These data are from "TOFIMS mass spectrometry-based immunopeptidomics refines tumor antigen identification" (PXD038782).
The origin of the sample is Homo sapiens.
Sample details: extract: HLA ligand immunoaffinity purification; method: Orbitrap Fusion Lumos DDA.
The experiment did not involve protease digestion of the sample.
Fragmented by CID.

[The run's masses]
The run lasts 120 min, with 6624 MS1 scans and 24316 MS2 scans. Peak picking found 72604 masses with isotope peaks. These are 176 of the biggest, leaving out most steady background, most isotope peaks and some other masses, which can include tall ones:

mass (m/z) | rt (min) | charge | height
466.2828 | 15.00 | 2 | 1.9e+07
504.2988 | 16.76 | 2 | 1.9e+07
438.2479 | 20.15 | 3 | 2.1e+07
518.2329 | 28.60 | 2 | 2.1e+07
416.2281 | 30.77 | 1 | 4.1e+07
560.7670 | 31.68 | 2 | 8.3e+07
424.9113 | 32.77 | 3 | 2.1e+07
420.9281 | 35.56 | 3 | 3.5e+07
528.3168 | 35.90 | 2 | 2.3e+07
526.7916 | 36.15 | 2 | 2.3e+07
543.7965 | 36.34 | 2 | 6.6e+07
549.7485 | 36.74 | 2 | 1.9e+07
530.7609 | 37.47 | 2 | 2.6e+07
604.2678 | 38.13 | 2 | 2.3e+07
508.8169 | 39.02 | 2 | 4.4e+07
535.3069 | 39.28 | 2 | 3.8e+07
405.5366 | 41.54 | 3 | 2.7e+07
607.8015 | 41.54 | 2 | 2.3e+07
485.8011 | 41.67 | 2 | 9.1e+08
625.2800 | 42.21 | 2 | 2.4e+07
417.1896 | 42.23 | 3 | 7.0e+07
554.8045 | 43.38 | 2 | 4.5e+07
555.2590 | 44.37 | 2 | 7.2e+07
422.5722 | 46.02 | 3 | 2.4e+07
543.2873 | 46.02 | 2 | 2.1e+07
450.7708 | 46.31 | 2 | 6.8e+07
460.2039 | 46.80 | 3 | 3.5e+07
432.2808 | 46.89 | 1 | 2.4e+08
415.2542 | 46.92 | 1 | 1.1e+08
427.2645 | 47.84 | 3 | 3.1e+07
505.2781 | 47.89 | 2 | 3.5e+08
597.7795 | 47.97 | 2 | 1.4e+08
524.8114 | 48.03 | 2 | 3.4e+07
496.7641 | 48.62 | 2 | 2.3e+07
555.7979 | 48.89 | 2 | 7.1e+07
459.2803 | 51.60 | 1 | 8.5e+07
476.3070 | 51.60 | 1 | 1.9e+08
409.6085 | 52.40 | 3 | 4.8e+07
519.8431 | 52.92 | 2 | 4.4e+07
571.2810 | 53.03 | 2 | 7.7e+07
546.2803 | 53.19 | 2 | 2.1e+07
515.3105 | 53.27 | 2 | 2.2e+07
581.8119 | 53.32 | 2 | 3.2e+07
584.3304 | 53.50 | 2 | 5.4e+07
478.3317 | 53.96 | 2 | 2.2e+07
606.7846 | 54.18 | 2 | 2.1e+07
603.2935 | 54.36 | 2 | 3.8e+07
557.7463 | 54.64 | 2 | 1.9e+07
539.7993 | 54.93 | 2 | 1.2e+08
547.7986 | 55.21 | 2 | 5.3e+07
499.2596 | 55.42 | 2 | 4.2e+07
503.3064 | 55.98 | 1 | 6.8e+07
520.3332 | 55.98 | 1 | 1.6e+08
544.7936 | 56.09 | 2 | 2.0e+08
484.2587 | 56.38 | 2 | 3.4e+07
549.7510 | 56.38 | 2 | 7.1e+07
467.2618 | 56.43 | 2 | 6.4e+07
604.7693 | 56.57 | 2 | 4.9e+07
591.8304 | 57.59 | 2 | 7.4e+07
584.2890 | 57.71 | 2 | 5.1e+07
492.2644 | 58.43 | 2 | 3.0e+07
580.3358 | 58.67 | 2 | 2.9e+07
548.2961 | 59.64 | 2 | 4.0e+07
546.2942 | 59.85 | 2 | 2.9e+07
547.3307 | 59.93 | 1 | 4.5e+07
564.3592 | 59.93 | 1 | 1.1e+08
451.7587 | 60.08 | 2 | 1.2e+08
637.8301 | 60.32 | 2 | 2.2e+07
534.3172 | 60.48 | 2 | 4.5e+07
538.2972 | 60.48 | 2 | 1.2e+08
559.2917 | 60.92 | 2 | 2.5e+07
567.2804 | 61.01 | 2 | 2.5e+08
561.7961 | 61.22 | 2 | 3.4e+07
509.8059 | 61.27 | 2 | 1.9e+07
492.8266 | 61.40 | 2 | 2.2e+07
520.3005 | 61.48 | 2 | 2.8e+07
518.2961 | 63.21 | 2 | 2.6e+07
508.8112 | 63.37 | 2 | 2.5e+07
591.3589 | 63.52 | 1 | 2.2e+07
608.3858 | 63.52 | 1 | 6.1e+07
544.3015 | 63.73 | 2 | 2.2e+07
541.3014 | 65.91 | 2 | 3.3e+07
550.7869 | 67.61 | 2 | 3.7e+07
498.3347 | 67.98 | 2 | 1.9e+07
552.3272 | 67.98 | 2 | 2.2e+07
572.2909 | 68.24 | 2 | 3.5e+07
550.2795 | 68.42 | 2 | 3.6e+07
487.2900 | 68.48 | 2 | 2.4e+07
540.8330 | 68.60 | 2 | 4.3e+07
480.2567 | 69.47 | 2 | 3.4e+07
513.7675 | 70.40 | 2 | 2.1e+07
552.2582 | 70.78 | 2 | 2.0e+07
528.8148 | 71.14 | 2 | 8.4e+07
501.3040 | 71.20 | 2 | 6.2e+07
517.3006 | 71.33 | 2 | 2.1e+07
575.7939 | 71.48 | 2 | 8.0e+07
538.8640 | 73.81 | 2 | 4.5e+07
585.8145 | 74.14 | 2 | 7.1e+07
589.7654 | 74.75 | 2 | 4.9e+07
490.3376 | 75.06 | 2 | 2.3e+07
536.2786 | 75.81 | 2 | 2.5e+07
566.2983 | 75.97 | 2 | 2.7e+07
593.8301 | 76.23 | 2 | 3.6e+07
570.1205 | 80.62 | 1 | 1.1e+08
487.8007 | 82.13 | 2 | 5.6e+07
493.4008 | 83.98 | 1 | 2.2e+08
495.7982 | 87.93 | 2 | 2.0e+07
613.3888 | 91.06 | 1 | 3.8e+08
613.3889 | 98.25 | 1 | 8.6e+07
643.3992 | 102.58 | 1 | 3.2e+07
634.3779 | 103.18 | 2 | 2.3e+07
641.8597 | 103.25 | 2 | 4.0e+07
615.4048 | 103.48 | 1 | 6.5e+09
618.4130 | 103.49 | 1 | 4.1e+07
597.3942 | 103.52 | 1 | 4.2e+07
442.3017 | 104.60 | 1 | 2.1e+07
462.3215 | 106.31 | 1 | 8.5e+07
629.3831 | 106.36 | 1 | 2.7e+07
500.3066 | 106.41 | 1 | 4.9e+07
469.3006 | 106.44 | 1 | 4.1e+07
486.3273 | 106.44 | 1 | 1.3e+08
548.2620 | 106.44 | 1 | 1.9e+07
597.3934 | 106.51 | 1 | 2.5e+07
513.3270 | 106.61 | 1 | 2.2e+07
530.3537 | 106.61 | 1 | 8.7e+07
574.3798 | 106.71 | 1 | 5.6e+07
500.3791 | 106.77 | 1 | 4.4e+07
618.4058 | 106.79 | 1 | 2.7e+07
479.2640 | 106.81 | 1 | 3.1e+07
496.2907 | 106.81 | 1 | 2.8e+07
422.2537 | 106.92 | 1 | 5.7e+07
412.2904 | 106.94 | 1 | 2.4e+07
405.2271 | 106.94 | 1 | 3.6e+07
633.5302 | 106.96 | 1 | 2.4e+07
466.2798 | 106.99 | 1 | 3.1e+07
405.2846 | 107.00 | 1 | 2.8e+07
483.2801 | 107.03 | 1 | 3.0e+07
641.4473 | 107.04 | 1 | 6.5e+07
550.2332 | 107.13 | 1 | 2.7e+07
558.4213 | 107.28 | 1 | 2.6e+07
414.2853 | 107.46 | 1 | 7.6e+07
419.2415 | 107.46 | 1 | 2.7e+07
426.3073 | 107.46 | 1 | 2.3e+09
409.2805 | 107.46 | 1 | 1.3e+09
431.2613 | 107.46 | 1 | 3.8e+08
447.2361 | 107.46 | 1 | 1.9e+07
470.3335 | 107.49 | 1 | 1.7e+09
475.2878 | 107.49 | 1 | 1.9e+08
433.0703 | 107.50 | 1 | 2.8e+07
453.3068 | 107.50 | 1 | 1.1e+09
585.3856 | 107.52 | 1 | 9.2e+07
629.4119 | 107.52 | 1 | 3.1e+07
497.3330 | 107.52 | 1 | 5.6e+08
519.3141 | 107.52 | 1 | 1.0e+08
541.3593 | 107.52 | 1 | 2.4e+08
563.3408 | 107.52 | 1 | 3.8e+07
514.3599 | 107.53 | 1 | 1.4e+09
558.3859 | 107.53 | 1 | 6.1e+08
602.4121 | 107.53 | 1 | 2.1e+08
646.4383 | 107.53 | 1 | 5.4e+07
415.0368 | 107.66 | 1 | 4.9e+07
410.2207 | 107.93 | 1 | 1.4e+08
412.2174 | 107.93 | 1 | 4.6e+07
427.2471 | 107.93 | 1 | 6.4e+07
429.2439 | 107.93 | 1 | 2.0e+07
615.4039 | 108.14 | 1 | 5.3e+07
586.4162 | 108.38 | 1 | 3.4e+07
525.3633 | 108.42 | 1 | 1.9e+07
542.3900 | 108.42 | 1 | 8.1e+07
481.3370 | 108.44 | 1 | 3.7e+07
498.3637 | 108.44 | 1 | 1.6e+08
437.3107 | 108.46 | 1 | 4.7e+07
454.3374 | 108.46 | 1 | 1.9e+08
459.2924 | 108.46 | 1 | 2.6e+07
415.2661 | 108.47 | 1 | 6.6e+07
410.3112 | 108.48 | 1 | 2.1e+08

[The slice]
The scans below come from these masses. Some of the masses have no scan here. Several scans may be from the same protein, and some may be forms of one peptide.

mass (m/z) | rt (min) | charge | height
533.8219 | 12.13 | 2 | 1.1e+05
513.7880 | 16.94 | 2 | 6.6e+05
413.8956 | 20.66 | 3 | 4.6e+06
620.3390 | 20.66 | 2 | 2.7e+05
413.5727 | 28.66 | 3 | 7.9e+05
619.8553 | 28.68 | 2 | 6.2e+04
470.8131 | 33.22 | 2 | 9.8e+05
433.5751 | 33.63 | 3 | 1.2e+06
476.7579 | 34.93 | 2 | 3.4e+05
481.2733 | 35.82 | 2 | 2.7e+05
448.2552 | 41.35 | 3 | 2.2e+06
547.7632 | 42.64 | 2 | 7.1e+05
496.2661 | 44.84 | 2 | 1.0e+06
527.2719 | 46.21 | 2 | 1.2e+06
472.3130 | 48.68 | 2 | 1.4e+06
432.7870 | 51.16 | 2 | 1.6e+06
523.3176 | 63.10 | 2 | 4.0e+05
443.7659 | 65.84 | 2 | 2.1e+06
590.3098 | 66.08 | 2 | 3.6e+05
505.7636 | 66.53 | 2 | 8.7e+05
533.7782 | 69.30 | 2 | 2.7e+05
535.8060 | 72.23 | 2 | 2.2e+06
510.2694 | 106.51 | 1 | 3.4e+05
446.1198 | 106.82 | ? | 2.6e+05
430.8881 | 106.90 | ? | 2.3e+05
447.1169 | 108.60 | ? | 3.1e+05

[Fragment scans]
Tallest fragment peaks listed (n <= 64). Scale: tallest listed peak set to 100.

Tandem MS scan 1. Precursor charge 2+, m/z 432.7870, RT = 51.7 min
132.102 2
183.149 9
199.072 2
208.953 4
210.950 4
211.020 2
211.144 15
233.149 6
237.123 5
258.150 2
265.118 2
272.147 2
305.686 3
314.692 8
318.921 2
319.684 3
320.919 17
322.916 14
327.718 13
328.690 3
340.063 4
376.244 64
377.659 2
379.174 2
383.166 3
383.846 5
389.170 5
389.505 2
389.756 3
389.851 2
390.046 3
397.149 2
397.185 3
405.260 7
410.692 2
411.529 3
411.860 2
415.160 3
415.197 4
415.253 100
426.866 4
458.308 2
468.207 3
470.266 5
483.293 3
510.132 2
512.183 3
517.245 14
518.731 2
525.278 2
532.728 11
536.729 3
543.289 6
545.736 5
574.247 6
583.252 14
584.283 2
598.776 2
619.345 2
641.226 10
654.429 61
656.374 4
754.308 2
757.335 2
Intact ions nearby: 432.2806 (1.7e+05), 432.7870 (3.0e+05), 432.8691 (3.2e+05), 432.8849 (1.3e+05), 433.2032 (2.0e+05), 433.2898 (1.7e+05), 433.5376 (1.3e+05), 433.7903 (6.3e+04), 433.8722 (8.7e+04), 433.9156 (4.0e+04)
Likeliest peptide: IPPVAVRL
P(correct): 0.95
Close rivals: -
Fragment assignments: 376.244 (y7++) | 654.429 (y6+) | 211.144 (b2+) | 327.718 (y6++) | 183.149 (a2+) | 458.308 (y4+) | 132.102 (y1+)

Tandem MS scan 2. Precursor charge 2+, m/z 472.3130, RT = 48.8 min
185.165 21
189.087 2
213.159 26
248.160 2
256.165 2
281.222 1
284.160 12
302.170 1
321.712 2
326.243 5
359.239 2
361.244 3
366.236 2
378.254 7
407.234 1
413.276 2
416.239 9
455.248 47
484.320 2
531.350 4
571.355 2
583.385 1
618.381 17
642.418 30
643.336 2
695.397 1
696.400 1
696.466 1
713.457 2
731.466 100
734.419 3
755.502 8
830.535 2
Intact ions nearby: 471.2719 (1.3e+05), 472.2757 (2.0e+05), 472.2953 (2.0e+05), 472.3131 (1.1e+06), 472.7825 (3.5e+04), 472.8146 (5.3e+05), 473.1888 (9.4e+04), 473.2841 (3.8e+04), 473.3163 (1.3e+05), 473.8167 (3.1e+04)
Likeliest peptide: IVLSAVITK
P(correct): 0.99
Close rivals: -
Fragment assignments: 731.466 (y7+) | 213.159 (b2+) | 185.165 (a2+) | 618.381 (y6+) | 326.243 (b3+) | 531.350 (y5+) | 361.244 (y3+) | 830.535 (y8+) | 713.457 (y7-H2O+) | 366.236 (y7++) | 413.276 (b4+) | 248.160 (y2+) | 583.385 (b6+) | 696.466 (b7+)

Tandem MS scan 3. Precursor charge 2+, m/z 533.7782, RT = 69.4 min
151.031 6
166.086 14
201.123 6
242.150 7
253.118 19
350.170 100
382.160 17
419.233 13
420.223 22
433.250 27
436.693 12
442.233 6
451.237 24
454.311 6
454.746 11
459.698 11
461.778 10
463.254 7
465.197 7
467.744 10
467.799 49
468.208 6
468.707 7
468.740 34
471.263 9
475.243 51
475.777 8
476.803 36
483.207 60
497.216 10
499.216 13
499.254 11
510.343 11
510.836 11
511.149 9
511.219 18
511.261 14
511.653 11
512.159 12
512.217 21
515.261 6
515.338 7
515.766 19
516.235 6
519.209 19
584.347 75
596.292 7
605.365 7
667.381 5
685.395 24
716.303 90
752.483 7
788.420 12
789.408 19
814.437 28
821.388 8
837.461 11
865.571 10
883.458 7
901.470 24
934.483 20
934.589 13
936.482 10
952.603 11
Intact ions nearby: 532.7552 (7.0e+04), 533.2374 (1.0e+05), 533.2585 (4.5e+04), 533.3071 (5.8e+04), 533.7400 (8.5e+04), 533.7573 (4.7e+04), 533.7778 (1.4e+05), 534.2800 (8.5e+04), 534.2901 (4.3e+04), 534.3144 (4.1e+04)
Likeliest peptide: IM(ox)PIITESF
P(correct): 0.99
Close rivals: -
Fragment assignments: 584.347 (b5+) | 483.207 (y4+) | 814.437 (b7+) | 901.470 (b8+) | 685.395 (b6+) | 253.118 (y2+) | 382.160 (y3+) | 166.086 (y1+) | 788.420 (y7-H2O+) | 471.263 (b4+) | 596.292 (y5+) | 465.197 (y4-H2O+) | 883.458 (b8-H2O+) | 667.381 (b6-H2O+)

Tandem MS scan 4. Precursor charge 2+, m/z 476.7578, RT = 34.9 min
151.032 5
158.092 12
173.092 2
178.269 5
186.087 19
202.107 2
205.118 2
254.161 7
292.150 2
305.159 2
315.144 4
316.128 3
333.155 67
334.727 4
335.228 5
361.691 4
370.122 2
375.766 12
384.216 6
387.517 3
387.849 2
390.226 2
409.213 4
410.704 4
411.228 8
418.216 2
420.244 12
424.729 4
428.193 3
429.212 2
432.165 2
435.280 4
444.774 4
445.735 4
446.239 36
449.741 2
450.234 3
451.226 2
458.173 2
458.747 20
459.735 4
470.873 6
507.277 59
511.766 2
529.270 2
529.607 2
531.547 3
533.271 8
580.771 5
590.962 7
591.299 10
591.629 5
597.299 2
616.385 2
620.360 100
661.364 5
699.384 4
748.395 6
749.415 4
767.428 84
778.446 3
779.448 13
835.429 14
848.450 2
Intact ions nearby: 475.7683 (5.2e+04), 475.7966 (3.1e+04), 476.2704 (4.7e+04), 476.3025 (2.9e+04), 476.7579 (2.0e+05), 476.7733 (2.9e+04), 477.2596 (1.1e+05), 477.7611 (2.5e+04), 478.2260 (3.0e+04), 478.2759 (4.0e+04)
Likeliest peptide: NAFLSKSSV
P(correct): 0.99
Close rivals: -
Fragment assignments: 620.360 (y6+) | 767.428 (y7+) | 333.155 (b3+) | 507.277 (y5+) | 446.239 (b4+) | 186.087 (b2+) | 835.429 (b8+) | 158.092 (a2+) | 420.244 (y4+) | 533.271 (b5+) | 384.216 (y7++) | 748.395 (b7+) | 661.364 (b6+) | 409.213 (b8-H2O++) | 749.415 (y7-H2O+) | 315.144 (b3-H2O+) | 316.128 (b3-NH3+) | 292.150 (y3+) | 418.216 (b8++) | 429.212 (b4-NH3+) | 305.159 (a3+) | 205.118 (y2+)

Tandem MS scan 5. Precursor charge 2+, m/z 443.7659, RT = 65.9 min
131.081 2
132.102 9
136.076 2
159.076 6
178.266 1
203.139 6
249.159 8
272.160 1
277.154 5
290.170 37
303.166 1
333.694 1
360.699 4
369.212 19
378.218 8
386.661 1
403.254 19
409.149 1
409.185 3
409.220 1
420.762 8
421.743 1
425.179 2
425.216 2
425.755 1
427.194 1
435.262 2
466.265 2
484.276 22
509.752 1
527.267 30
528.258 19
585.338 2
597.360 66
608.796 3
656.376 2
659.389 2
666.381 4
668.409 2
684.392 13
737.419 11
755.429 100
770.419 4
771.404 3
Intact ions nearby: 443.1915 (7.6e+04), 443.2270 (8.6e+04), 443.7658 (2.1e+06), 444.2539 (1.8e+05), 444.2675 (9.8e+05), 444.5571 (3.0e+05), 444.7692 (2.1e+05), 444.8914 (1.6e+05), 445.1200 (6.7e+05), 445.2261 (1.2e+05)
Likeliest peptide: AAEIVLSAL
P(correct): 0.55
Close rivals: LPSSVISAI - 0.20; ILEQLSAI - 0.15
Different peptides fit this precursor.
Fragment assignments for the leading candidate: 755.429 (b8+) | 597.360 (b6+) | 290.170 (y3+) | 484.276 (b5+) | 403.254 (y4+) | 684.392 (b7+) | 737.419 (b8-H2O+) | 132.102 (y1+) | 203.139 (y2+) | 159.076 (int(SA)) | 666.381 (b7-H2O+) | 131.081 (int(SA-CO)) | 466.265 (b5-H2O+) | 272.160 (y3-H2O+)

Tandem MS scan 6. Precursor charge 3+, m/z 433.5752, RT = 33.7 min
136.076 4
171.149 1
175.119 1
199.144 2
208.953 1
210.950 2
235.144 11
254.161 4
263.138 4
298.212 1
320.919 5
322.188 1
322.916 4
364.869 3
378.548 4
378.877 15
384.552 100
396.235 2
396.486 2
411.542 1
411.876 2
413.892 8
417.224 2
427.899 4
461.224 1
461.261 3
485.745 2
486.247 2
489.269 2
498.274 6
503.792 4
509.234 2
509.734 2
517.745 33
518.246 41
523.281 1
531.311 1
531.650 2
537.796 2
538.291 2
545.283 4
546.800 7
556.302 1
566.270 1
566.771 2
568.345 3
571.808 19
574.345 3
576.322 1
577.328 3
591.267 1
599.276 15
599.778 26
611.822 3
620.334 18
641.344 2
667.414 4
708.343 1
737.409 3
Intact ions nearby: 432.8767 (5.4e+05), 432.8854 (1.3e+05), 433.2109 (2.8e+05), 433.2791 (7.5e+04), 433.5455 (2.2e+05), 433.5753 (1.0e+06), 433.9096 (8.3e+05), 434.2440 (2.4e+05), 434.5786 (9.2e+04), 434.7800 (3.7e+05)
Likeliest peptide: RPYQYLRRF
P(correct): 0.90
Close rivals: -
Fragment assignments: 571.808 (y8++) | 136.076 (imm. Y) | 427.899 (precursor-NH3+++) | 254.161 (b2+) | 545.283 (b4+) | 574.345 (y4-NH3+) | 461.261 (y3-NH3+) | 737.409 (y5-NH3+) | 489.269 (b7++) | 417.224 (b3+) | 523.281 (y7++) | 708.343 (b5+) | 322.188 (y2+)

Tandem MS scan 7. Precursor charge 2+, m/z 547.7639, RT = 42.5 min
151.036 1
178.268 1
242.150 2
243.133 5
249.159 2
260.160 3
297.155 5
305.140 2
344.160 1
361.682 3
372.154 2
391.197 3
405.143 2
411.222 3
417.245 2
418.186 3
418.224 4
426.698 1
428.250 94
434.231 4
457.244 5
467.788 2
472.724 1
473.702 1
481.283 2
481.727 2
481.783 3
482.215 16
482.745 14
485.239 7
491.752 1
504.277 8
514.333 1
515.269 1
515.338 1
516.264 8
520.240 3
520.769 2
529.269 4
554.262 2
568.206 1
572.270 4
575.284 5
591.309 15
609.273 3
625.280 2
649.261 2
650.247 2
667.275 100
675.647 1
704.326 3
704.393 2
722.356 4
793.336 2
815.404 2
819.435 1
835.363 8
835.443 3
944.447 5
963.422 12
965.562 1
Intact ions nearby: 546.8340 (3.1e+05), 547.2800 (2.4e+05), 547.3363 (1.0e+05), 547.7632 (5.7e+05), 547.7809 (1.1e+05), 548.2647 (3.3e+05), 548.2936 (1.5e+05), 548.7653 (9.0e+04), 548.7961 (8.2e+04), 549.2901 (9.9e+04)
Likeliest peptide: VYQEM(ox)PAQL
P(correct): 0.99
Close rivals: -
Fragment assignments: 667.275 (b5+) | 428.250 (y4+) | 963.422 (b8+) | 835.363 (b7+) | 575.284 (y5+) | 297.155 (int(PAQ)) | 243.133 (y2-NH3+) | 260.160 (y2+) | 520.240 (b4+) | 704.326 (y6+) | 411.222 (y4-NH3+) | 391.197 (b3+) | 242.150 (y2-H2O+) | 649.261 (b5-H2O+) | 650.247 (b5-NH3+) | 405.143 (int(QEM(ox))) | 568.206 (int(YQEM(ox)))

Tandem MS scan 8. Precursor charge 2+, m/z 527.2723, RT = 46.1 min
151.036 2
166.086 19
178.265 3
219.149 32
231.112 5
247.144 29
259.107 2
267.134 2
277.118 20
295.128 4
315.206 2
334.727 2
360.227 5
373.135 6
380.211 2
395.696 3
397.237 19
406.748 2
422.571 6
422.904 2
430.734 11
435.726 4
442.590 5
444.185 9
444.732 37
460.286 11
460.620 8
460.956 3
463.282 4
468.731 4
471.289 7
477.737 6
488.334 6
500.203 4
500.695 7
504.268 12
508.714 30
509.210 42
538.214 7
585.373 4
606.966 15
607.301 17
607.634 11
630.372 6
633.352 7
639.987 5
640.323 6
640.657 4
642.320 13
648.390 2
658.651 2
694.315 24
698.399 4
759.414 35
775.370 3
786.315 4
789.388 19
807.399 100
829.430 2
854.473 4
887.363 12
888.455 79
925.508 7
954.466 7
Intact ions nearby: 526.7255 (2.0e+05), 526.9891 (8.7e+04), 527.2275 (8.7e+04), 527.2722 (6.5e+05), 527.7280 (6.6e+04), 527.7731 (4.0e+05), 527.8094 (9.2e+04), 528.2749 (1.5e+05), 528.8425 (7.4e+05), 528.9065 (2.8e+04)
Likeliest peptide: VFIRGGEEF
P(correct): 0.99
Close rivals: -
Fragment assignments: 807.399 (y7+) | 888.455 (b8+) | 444.732 (b8++) | 759.414 (b7+) | 219.149 (a2+) | 247.144 (b2+) | 694.315 (y6+) | 277.118 (y2-H2O+) | 789.388 (y7-H2O+) | 166.086 (y1+) | 538.214 (y5+) | 954.466 (y8+) | 373.135 (int(GGEE)) | 630.372 (b6+) | 477.737 (y8++) | 360.227 (b3+) | 295.128 (y2+) | 435.726 (b8-H2O++) | 468.731 (y8-H2O++) | 380.211 (b7++)

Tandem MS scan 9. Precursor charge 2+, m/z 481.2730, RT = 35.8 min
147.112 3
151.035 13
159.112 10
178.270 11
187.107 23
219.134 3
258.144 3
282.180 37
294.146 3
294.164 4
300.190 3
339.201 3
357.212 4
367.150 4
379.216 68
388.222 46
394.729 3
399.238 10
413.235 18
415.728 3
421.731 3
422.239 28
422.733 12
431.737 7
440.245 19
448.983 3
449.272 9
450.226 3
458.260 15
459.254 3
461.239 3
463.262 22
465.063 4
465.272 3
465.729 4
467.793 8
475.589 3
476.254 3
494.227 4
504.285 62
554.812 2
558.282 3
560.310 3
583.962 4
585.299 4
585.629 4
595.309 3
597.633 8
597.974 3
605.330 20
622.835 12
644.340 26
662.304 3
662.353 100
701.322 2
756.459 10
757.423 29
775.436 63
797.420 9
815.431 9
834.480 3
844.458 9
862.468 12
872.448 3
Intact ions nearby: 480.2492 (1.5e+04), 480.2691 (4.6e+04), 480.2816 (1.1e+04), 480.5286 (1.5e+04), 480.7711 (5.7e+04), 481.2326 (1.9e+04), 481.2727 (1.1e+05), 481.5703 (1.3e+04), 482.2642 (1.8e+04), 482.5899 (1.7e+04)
Likeliest peptide: VSLGTPIM(ox)K
P(correct): 0.99
Close rivals: -
Fragment assignments: 662.353 (y6+) | 379.216 (y7-H2O++) | 775.436 (y7+) | 504.285 (y4+) | 388.222 (y7++) | 282.180 (b3-H2O+) | 757.423 (y7-H2O+) | 644.340 (y6-H2O+) | 187.107 (b2+) | 605.330 (y5+) | 440.245 (b5-H2O+) | 458.260 (b5+) | 862.468 (y8+) | 422.733 (y8-H2O++) | 159.112 (a2+) | 844.458 (y8-H2O+) | 449.272 (precursor-CH4SO++) | 797.420 (b8-H2O+) | 815.431 (b8+) | 431.737 (y8++) | 294.164 (y5-H2O++) | 357.212 (b4+) | 300.190 (b3+) | 147.112 (y1+) | 258.144 (int(SLG)) | 339.201 (b4-H2O+) | 294.146 (y2+)

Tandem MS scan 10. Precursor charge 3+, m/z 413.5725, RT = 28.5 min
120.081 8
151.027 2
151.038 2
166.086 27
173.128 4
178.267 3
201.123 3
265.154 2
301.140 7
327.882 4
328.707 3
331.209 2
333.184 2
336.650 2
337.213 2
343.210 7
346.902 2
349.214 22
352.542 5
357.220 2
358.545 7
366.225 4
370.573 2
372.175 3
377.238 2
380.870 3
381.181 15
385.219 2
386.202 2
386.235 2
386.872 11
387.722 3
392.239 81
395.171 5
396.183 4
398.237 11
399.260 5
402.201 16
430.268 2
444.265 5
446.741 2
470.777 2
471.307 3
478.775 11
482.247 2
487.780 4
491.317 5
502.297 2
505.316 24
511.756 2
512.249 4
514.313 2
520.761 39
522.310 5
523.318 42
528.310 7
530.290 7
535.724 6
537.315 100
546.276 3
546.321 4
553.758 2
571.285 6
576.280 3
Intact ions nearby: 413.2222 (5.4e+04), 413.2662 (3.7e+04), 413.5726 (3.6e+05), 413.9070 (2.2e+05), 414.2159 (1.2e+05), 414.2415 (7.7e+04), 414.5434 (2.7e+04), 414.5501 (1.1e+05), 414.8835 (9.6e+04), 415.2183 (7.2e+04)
Likeliest peptide: RVSKM(ox)RLSVF
P(correct): 0.99
Close rivals: -
Fragment assignments: 537.315 (b9++) | 392.239 (precursor-CH4SO+++) | 166.086 (y1+) | 478.775 (b8-H2O++) | 120.081 (b2-NH3++) | 343.210 (b3+) | 528.310 (b9-H2O++) | 444.265 (b7++) | 487.780 (b8++) | 471.307 (b4+) | 387.722 (b6++) | 265.154 (y2+)

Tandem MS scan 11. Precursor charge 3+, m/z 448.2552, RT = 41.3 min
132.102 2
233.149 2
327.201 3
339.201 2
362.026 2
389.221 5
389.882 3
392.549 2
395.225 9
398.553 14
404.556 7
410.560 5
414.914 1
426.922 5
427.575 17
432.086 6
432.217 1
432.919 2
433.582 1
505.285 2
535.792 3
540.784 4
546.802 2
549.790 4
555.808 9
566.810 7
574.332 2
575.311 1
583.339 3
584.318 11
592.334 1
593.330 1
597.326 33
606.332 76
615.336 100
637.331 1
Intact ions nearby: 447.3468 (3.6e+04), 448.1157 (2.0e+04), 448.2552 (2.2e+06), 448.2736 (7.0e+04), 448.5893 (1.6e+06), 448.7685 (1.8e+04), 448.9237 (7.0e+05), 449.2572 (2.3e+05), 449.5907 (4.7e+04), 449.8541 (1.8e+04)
Likeliest peptide: IPRLPERM(ox)TTL
P(correct): 0.99
Close rivals: -
Fragment assignments: 615.336 (y10++) | 606.332 (b10++) | 597.326 (b10-H2O++) | 555.808 (b9++) | 566.810 (y9++) | 410.560 (y10+++) | 426.922 (precursor-CH4SO+++) | 583.339 (y10-CH4SO++) | 546.802 (b9-H2O++) | 132.102 (y1+) | 233.149 (y2+) | 505.285 (b8++) | 637.331 (y5+) | 432.217 (y7++)

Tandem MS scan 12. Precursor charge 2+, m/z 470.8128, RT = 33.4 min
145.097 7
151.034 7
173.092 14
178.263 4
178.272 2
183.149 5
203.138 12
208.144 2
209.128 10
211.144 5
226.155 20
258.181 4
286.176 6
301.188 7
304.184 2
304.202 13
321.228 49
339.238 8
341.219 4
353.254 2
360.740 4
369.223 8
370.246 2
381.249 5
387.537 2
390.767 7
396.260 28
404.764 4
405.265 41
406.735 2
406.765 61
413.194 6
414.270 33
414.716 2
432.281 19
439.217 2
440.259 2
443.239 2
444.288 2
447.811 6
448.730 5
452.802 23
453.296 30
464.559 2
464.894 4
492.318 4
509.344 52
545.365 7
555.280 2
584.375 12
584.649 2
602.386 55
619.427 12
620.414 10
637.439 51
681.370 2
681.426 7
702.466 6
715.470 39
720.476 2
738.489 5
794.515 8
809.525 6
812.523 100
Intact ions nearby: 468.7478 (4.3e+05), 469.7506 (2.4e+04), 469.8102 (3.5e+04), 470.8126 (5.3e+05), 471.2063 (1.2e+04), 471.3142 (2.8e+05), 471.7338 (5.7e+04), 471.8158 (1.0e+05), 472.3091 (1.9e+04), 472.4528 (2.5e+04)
Likeliest peptide: KPLGIKTAL
P(correct): 0.99
Close rivals: -
Fragment assignments: 812.523 (y8+) | 406.765 (y8++) | 602.386 (y6+) | 509.344 (b5+) | 637.439 (b6+) | 321.228 (b3-H2O+) | 405.265 (b8++) | 715.470 (y7+) | 414.270 (y4-H2O+) | 396.260 (b4+) | 226.155 (b2+) | 432.281 (y4+) | 173.092 (int(TA)) | 619.427 (b6-H2O+) | 203.138 (y2+) | 584.375 (y6-H2O+) | 620.414 (b6-NH3+) | 209.128 (b2-NH3+) | 339.238 (b3+) | 794.515 (y8-H2O+) | 301.188 (int(KTA)) | 145.097 (int(TA-CO)) | 545.365 (y5+) | 286.176 (y3-H2O+) | 809.525 (b8+) | 183.149 (int(PL-CO)) | 738.489 (b7+) | 381.249 (int(PLGI)) | 211.144 (int(PL)) | 492.318 (b5-NH3+) | 360.740 (b7-H2O++) | 720.476 (b7-H2O+) | 304.184 (y3+) | 208.144 (b2-H2O+)

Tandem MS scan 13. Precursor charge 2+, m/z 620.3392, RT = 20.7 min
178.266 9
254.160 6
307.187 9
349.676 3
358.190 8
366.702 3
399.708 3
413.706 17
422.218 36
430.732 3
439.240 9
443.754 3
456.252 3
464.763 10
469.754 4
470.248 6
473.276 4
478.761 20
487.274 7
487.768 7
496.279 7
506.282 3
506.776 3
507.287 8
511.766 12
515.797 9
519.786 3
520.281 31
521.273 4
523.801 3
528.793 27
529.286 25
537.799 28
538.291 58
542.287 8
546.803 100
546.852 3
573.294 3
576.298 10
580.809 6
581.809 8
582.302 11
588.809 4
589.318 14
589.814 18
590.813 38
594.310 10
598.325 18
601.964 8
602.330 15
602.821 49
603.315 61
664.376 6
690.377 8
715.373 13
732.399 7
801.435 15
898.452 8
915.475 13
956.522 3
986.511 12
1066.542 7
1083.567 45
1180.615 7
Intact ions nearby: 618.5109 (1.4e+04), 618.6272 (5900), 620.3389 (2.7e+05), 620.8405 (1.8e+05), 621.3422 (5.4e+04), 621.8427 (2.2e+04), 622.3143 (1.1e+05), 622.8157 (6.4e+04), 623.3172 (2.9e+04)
Likeliest peptide: RPANHRQLTF
P(correct): 0.99
Close rivals: -
Fragment assignments: 1083.567 (y9+) | 537.799 (b9++) | 528.793 (b9-H2O++) | 529.286 (b9-NH3++) | 478.761 (b8-NH3++) | 801.435 (y6+) | 715.373 (b6-NH3+) | 915.475 (y7+) | 986.511 (y8+) | 576.298 (b5+) | 307.187 (b3-H2O+) | 439.240 (b4+) | 898.452 (y7-NH3+) | 358.190 (b6-NH3++) | 542.287 (y9++) | 487.274 (b8++) | 732.399 (b6+) | 1066.542 (y9-NH3+) | 664.376 (y5+) | 254.160 (b2+) | 366.702 (b6++) | 956.522 (b8-NH3+) | 430.732 (b7++)

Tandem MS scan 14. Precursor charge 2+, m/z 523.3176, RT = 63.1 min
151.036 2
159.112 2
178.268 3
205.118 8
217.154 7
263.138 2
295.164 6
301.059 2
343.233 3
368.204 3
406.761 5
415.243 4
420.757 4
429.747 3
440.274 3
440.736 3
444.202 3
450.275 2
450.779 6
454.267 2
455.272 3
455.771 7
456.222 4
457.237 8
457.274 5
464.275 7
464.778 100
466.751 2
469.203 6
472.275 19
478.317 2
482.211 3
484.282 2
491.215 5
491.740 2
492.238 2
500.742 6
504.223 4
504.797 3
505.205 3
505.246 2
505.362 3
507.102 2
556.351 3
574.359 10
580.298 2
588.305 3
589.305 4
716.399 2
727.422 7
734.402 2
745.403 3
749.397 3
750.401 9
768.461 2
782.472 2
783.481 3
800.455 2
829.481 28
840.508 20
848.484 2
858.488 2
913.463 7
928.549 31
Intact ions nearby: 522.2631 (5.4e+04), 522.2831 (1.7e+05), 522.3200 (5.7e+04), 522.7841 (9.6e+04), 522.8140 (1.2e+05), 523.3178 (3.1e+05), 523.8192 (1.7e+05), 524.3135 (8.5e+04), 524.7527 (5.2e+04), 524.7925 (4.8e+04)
Likeliest peptide: KITEPFLVV
P(correct): 0.99
Close rivals: -
Fragment assignments: 464.778 (b8++) | 928.549 (b8+) | 829.481 (b7+) | 472.275 (b4+) | 574.359 (y5+) | 217.154 (y2+) | 455.771 (b8-H2O++) | 415.243 (b7++) | 343.233 (b3+) | 454.267 (b4-H2O+) | 716.399 (b6+)

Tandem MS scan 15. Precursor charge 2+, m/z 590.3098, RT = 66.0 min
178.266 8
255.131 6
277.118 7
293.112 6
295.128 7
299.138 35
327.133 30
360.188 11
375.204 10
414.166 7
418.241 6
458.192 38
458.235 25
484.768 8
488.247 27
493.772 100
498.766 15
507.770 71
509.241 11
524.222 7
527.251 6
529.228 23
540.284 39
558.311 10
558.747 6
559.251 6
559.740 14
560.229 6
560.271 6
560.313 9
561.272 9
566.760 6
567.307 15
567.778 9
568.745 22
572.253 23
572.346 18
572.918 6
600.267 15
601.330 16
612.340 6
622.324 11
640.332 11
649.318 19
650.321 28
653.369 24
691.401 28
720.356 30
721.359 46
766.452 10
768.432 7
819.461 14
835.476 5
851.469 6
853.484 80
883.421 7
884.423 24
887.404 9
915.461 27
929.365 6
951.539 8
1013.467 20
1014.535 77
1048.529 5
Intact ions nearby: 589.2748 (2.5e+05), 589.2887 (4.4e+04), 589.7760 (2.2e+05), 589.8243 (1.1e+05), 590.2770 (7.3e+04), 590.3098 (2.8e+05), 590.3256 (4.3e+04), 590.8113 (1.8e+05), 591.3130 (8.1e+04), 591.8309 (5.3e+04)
Likeliest peptide: YYSLIKM(ox)VF
P(correct): 0.99
Close rivals: -
Fragment assignments: 853.484 (y7+) | 1014.535 (b8+) | 507.770 (b8++) | 540.284 (y4+) | 299.138 (a2+) | 327.133 (b2+) | 915.461 (b7+) | 458.235 (b7++) | 653.369 (y5+) | 498.766 (b8-H2O++) | 640.332 (b5+) | 622.324 (b5-H2O+) | 509.241 (b4-H2O+) | 558.311 (precursor-CH4SO++) | 766.452 (y6+) | 375.204 (int(KM(ox)V)) | 414.166 (b3+) | 768.432 (b6+) | 851.469 (b7-CH4SO+) | 527.251 (b4+) | 418.241 (y7-H2O++) | 612.340 (a5+) | 835.476 (y7-H2O+)
Further peaks fit a co-eluting peptide: VYSEVAAYEF, 2+, precursor 589.27. Ions: 295.128 (y2+) | 458.192 (y3+) | 529.228 (y4+) | 600.267 (y5+) | 649.318 (b6+) | 720.356 (b7+) | 883.421 (b8+)

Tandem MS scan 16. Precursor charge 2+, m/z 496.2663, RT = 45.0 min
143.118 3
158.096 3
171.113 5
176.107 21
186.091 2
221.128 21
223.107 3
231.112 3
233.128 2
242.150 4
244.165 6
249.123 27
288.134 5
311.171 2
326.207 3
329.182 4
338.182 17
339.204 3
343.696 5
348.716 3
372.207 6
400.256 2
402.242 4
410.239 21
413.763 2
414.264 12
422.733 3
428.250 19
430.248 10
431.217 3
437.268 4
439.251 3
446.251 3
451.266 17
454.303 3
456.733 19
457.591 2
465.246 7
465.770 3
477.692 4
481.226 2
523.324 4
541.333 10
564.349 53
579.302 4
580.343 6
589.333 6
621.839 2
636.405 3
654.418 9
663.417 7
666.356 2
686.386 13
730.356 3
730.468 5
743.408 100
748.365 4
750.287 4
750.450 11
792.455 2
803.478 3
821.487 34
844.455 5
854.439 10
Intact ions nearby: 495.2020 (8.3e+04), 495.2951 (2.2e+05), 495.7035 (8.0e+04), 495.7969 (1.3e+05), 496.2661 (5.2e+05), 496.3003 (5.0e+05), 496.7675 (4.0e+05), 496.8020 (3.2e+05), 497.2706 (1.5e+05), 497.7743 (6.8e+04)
Likeliest peptide: FTGPPTFPK
P(correct): 0.99
Close rivals: -
Fragment assignments: 743.408 (y7+) | 249.123 (b2+) | 221.128 (a2+) | 686.386 (y6+) | 372.207 (y7++) | 589.333 (y5+) | 244.165 (y2+) | 288.134 (b3-H2O+) | 844.455 (y8+) | 343.696 (y6++) | 748.365 (b7+) | 730.356 (b7-H2O+) | 422.733 (y8++) | 231.112 (b2-H2O+)

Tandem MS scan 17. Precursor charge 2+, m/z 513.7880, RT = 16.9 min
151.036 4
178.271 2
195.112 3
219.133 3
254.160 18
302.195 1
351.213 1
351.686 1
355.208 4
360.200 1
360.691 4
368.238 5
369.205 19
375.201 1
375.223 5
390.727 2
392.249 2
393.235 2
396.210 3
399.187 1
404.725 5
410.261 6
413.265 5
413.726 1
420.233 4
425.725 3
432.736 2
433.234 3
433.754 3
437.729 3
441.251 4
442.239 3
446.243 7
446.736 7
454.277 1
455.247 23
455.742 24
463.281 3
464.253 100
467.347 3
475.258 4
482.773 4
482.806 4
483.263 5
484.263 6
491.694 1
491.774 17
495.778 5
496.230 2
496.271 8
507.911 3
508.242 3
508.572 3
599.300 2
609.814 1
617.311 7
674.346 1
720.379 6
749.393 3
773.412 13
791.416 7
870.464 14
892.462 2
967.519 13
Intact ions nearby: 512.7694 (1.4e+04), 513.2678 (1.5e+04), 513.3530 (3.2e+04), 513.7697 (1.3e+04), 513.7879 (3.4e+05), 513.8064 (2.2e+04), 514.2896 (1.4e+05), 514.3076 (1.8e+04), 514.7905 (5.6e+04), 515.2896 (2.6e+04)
Likeliest peptide: RPRPTEATV
P(correct): 0.90
Close rivals: -
Fragment assignments: 455.247 (b8++) | 369.205 (b6++) | 254.160 (b2+) | 870.464 (y8+) | 773.412 (y7+) | 446.736 (b8-NH3++) | 617.311 (y6+) | 446.243 (b8-H2O++) | 791.416 (b7-NH3+) | 720.379 (b6-NH3+) | 410.261 (b3+) | 404.725 (b7++) | 360.691 (b6-NH3++) | 355.208 (int(RPT)) | 396.210 (b7-NH3++) | 219.133 (y2+) | 393.235 (b3-NH3+) | 599.300 (y6-H2O+) | 392.249 (b3-H2O+) | 892.462 (b8-NH3+) | 360.200 (b6-H2O++) | 399.187 (int(PTEA)) | 351.213 (int(PRP))

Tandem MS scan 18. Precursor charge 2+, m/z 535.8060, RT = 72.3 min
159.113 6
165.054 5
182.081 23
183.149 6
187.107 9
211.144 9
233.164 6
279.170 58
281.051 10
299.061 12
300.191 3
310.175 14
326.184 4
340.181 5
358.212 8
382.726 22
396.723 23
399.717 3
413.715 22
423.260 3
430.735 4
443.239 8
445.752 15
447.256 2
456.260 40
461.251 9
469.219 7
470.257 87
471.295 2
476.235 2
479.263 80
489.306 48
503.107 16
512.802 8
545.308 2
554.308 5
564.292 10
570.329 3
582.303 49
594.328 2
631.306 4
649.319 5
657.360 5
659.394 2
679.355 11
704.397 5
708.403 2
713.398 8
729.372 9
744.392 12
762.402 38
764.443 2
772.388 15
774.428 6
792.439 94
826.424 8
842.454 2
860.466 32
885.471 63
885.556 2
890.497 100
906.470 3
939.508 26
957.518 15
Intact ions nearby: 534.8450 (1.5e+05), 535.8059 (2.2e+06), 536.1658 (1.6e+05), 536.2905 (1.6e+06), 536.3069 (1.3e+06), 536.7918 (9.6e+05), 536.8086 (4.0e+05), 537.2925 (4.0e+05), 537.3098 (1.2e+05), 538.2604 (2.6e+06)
Likeliest peptide: LPFSHPLFI
P(correct): 0.99
Close rivals: -
Fragment assignments: 792.439 (b7+) | 470.257 (b8++) | 479.263 (y8++) | 279.170 (y2+) | 582.303 (b5+) | 489.306 (y4+) | 860.466 (y7+) | 939.508 (b8+) | 396.723 (b7++) | 957.518 (y8+) | 679.355 (b6+) | 564.292 (b5-H2O+) | 211.144 (b2+) | 461.251 (b8-H2O++) | 358.212 (b3+) | 713.398 (y6+) | 469.219 (int(PFSH)) | 183.149 (a2+) | 774.428 (b7-H2O+) | 554.308 (a5+) | 340.181 (b6++) | 430.735 (y7++) | 764.443 (a7+) | 842.454 (y7-H2O+) | 471.295 (y4-H2O+)
Further peaks fit a co-eluting peptide: SVLDSFLKY, 2+, precursor 536.29. Ions: 182.081 (y1+) | 187.107 (b2+) | 300.191 (b3+) | 310.175 (y2+) | 423.260 (y3+) | 570.329 (y4+) | 649.319 (b6+) | 657.360 (y5+) | 762.402 (b7+) | 772.388 (y6+) | 885.471 (y7+) | 890.497 (b8+)

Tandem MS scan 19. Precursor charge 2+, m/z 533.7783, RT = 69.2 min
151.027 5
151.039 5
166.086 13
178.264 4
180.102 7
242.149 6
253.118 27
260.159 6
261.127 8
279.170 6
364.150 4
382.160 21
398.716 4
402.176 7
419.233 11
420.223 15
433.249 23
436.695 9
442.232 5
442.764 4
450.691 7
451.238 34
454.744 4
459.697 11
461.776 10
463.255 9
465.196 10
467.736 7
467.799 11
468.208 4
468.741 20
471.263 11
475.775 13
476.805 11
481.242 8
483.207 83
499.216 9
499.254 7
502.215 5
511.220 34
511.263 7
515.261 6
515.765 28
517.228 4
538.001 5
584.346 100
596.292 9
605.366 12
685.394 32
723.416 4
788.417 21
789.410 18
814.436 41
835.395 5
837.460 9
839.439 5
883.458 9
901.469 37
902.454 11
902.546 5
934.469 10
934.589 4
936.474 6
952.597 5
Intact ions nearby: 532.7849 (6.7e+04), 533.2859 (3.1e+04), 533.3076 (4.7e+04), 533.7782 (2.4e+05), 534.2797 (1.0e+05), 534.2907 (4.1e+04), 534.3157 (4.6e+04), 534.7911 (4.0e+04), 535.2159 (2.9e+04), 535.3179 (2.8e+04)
Same precursor as scan 3 and at about the same time. Shared peaks include scan 3's b6+, b7+, b8+, y1+, y2+, y3+, y4+ and y5+.
Likeliest peptide: IM(ox)PIITESF
P(correct): 0.99
Close rivals: -
Fragment assignments: 584.346 (b5+) | 483.207 (y4+) | 814.436 (b7+) | 901.469 (b8+) | 685.394 (b6+) | 253.118 (y2+) | 382.160 (y3+) | 788.417 (y7-H2O+) | 166.086 (y1+) | 471.263 (b4+) | 465.196 (y4-H2O+) | 596.292 (y5+) | 883.458 (b8-H2O+) | 261.127 (b2+) | 364.150 (y3-H2O+)

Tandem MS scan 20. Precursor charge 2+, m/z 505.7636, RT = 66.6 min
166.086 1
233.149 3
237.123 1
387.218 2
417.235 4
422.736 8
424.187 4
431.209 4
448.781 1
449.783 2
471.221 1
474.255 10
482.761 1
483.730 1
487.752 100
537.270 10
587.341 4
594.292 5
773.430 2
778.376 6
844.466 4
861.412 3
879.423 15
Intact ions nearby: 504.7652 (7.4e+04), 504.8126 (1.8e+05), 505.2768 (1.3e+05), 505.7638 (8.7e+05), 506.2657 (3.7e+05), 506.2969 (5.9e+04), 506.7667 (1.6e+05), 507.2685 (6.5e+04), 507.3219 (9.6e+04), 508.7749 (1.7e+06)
Likeliest peptide: YPYLGPSTL
P(correct): 0.99
Close rivals: -
Fragment assignments: 879.423 (b8+) | 474.255 (y5+) | 537.270 (b4+) | 778.376 (b7+) | 594.292 (b5+) | 587.341 (y6+) | 424.187 (b3+) | 417.235 (y4+) | 233.149 (y2+) | 861.412 (b8-H2O+)

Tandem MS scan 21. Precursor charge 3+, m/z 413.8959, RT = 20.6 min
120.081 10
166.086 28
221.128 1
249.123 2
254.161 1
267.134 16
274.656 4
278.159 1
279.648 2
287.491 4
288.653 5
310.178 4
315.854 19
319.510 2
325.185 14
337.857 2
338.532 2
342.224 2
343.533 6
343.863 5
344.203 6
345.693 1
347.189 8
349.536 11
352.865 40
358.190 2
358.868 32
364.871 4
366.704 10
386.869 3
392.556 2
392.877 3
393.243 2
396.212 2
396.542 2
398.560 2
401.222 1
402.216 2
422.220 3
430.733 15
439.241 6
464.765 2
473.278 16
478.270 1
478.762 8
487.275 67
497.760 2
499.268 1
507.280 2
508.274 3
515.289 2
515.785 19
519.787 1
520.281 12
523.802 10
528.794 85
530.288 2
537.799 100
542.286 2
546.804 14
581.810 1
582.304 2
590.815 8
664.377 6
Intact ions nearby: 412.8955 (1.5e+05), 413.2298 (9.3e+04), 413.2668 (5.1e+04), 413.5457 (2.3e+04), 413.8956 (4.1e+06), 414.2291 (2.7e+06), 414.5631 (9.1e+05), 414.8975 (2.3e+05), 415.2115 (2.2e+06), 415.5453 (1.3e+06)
The same neutral mass as scan 13, in a different charge state and at about the same time. Shared peaks include scan 13's b2+, b4+, b6++, b7++, b8++, b9++, y5+ and y9++.
Likeliest peptide: RPANHRQLTF
P(correct): 0.99
Close rivals: -
Fragment assignments: 537.799 (b9++) | 528.794 (b9-H2O++) | 487.275 (b8++) | 166.086 (y1+) | 267.134 (y2+) | 430.733 (b7++) | 366.704 (b6++) | 120.081 (imm. F) | 478.762 (b8-NH3++) | 664.377 (y5+) | 439.241 (b4+) | 288.653 (b5++) | 508.274 (y4+) | 249.123 (y2-H2O+) | 542.286 (y9++) | 358.190 (b6-NH3++) | 279.648 (b5-H2O++) | 401.222 (y6++) | 254.161 (b2+) | 478.270 (b8-H2O++)

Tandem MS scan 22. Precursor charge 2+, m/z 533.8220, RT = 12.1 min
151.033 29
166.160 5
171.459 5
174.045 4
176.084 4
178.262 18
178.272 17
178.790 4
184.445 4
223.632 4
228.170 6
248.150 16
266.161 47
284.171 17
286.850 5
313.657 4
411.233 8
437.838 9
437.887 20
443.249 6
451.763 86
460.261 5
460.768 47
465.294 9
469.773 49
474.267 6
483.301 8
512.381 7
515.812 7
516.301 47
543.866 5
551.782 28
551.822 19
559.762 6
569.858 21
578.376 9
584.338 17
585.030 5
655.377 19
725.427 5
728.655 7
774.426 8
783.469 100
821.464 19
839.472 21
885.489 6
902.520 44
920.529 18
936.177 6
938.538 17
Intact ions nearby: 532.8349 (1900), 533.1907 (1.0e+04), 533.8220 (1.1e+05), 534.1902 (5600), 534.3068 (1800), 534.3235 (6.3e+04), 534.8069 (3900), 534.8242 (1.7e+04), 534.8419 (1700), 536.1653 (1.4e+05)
Likeliest peptide: KVNEIAKHK
P(correct): 0.99
Close rivals: -
Fragment assignments: 783.469 (b7+) | 451.763 (b8-H2O++) | 469.773 (y8++) | 460.768 (b8++) | 266.161 (y2-H2O+) | 902.520 (b8-H2O+) | 839.472 (y7+) | 821.464 (y7-H2O+) | 655.377 (b6+) | 920.529 (b8+) | 584.338 (b5+) | 938.538 (y8+) | 284.171 (y2+) | 465.294 (y4-H2O+) | 483.301 (y4+) | 411.233 (y7-H2O++) | 228.170 (b2+) | 725.427 (y6+)

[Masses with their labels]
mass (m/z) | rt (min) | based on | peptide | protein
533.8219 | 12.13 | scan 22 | KVNEIAKHK | DCTN2
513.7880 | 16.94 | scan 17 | RPRPTEATV | -
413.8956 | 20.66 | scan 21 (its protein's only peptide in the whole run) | RPANHRQLTF | PSMD13 (rests on one peptide)
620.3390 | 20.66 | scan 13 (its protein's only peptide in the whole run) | RPANHRQLTF | PSMD13 (rests on one peptide)
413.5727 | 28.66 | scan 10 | RVSKM(ox)RLSVF | RNF213
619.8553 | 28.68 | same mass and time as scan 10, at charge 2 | RVSKM(ox)RLSVF | RNF213
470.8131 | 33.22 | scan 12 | KPLGIKTAL | RNF213
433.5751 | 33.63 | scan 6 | RPYQYLRRF | RNF213
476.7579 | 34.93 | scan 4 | NAFLSKSSV | RNF213
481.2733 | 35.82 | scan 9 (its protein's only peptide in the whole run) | VSLGTPIM(ox)K | ECT2 (rests on one peptide)
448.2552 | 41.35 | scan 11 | IPRLPERM(ox)TTL | FMNL1
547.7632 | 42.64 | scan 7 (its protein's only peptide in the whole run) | VYQEM(ox)PAQL | BCKDHA (rests on one peptide)
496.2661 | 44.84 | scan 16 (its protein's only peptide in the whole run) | FTGPPTFPK | MAP7D2 (rests on one peptide)
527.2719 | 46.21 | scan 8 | VFIRGGEEF | RNF213
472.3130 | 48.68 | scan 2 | IVLSAVITK | RNF213
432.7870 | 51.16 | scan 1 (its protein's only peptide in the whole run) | IPPVAVRL | CHD4 (rests on one peptide)
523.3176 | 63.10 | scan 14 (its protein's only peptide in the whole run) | KITEPFLVV | THEMIS2 (rests on one peptide)
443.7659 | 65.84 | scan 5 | AAEIVLSAL (uncertain) | -
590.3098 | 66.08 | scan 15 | YYSLIKM(ox)VF | RNF213
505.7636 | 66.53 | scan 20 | YPYLGPSTL | VPS45
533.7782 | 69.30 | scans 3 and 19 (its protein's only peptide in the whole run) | IM(ox)PIITESF | ZBTB33 (rests on one peptide)
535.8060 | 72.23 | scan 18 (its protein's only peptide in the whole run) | LPFSHPLFI | AACS (rests on one peptide)
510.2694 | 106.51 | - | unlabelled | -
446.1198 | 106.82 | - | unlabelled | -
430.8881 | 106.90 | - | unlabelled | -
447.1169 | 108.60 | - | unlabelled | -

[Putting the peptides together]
- Scans 2, 4, 6, 8, 10, 12 and 15: 7 peptides of E3 ubiquitin-protein ligase RNF213 (RNF213, Q63HN8). These scans cover residues 400-408, 1027-1035, 2166-2174, 2663-2671, 2956-2964, 3580-3589 and 4349-4357 of its 5207 residues.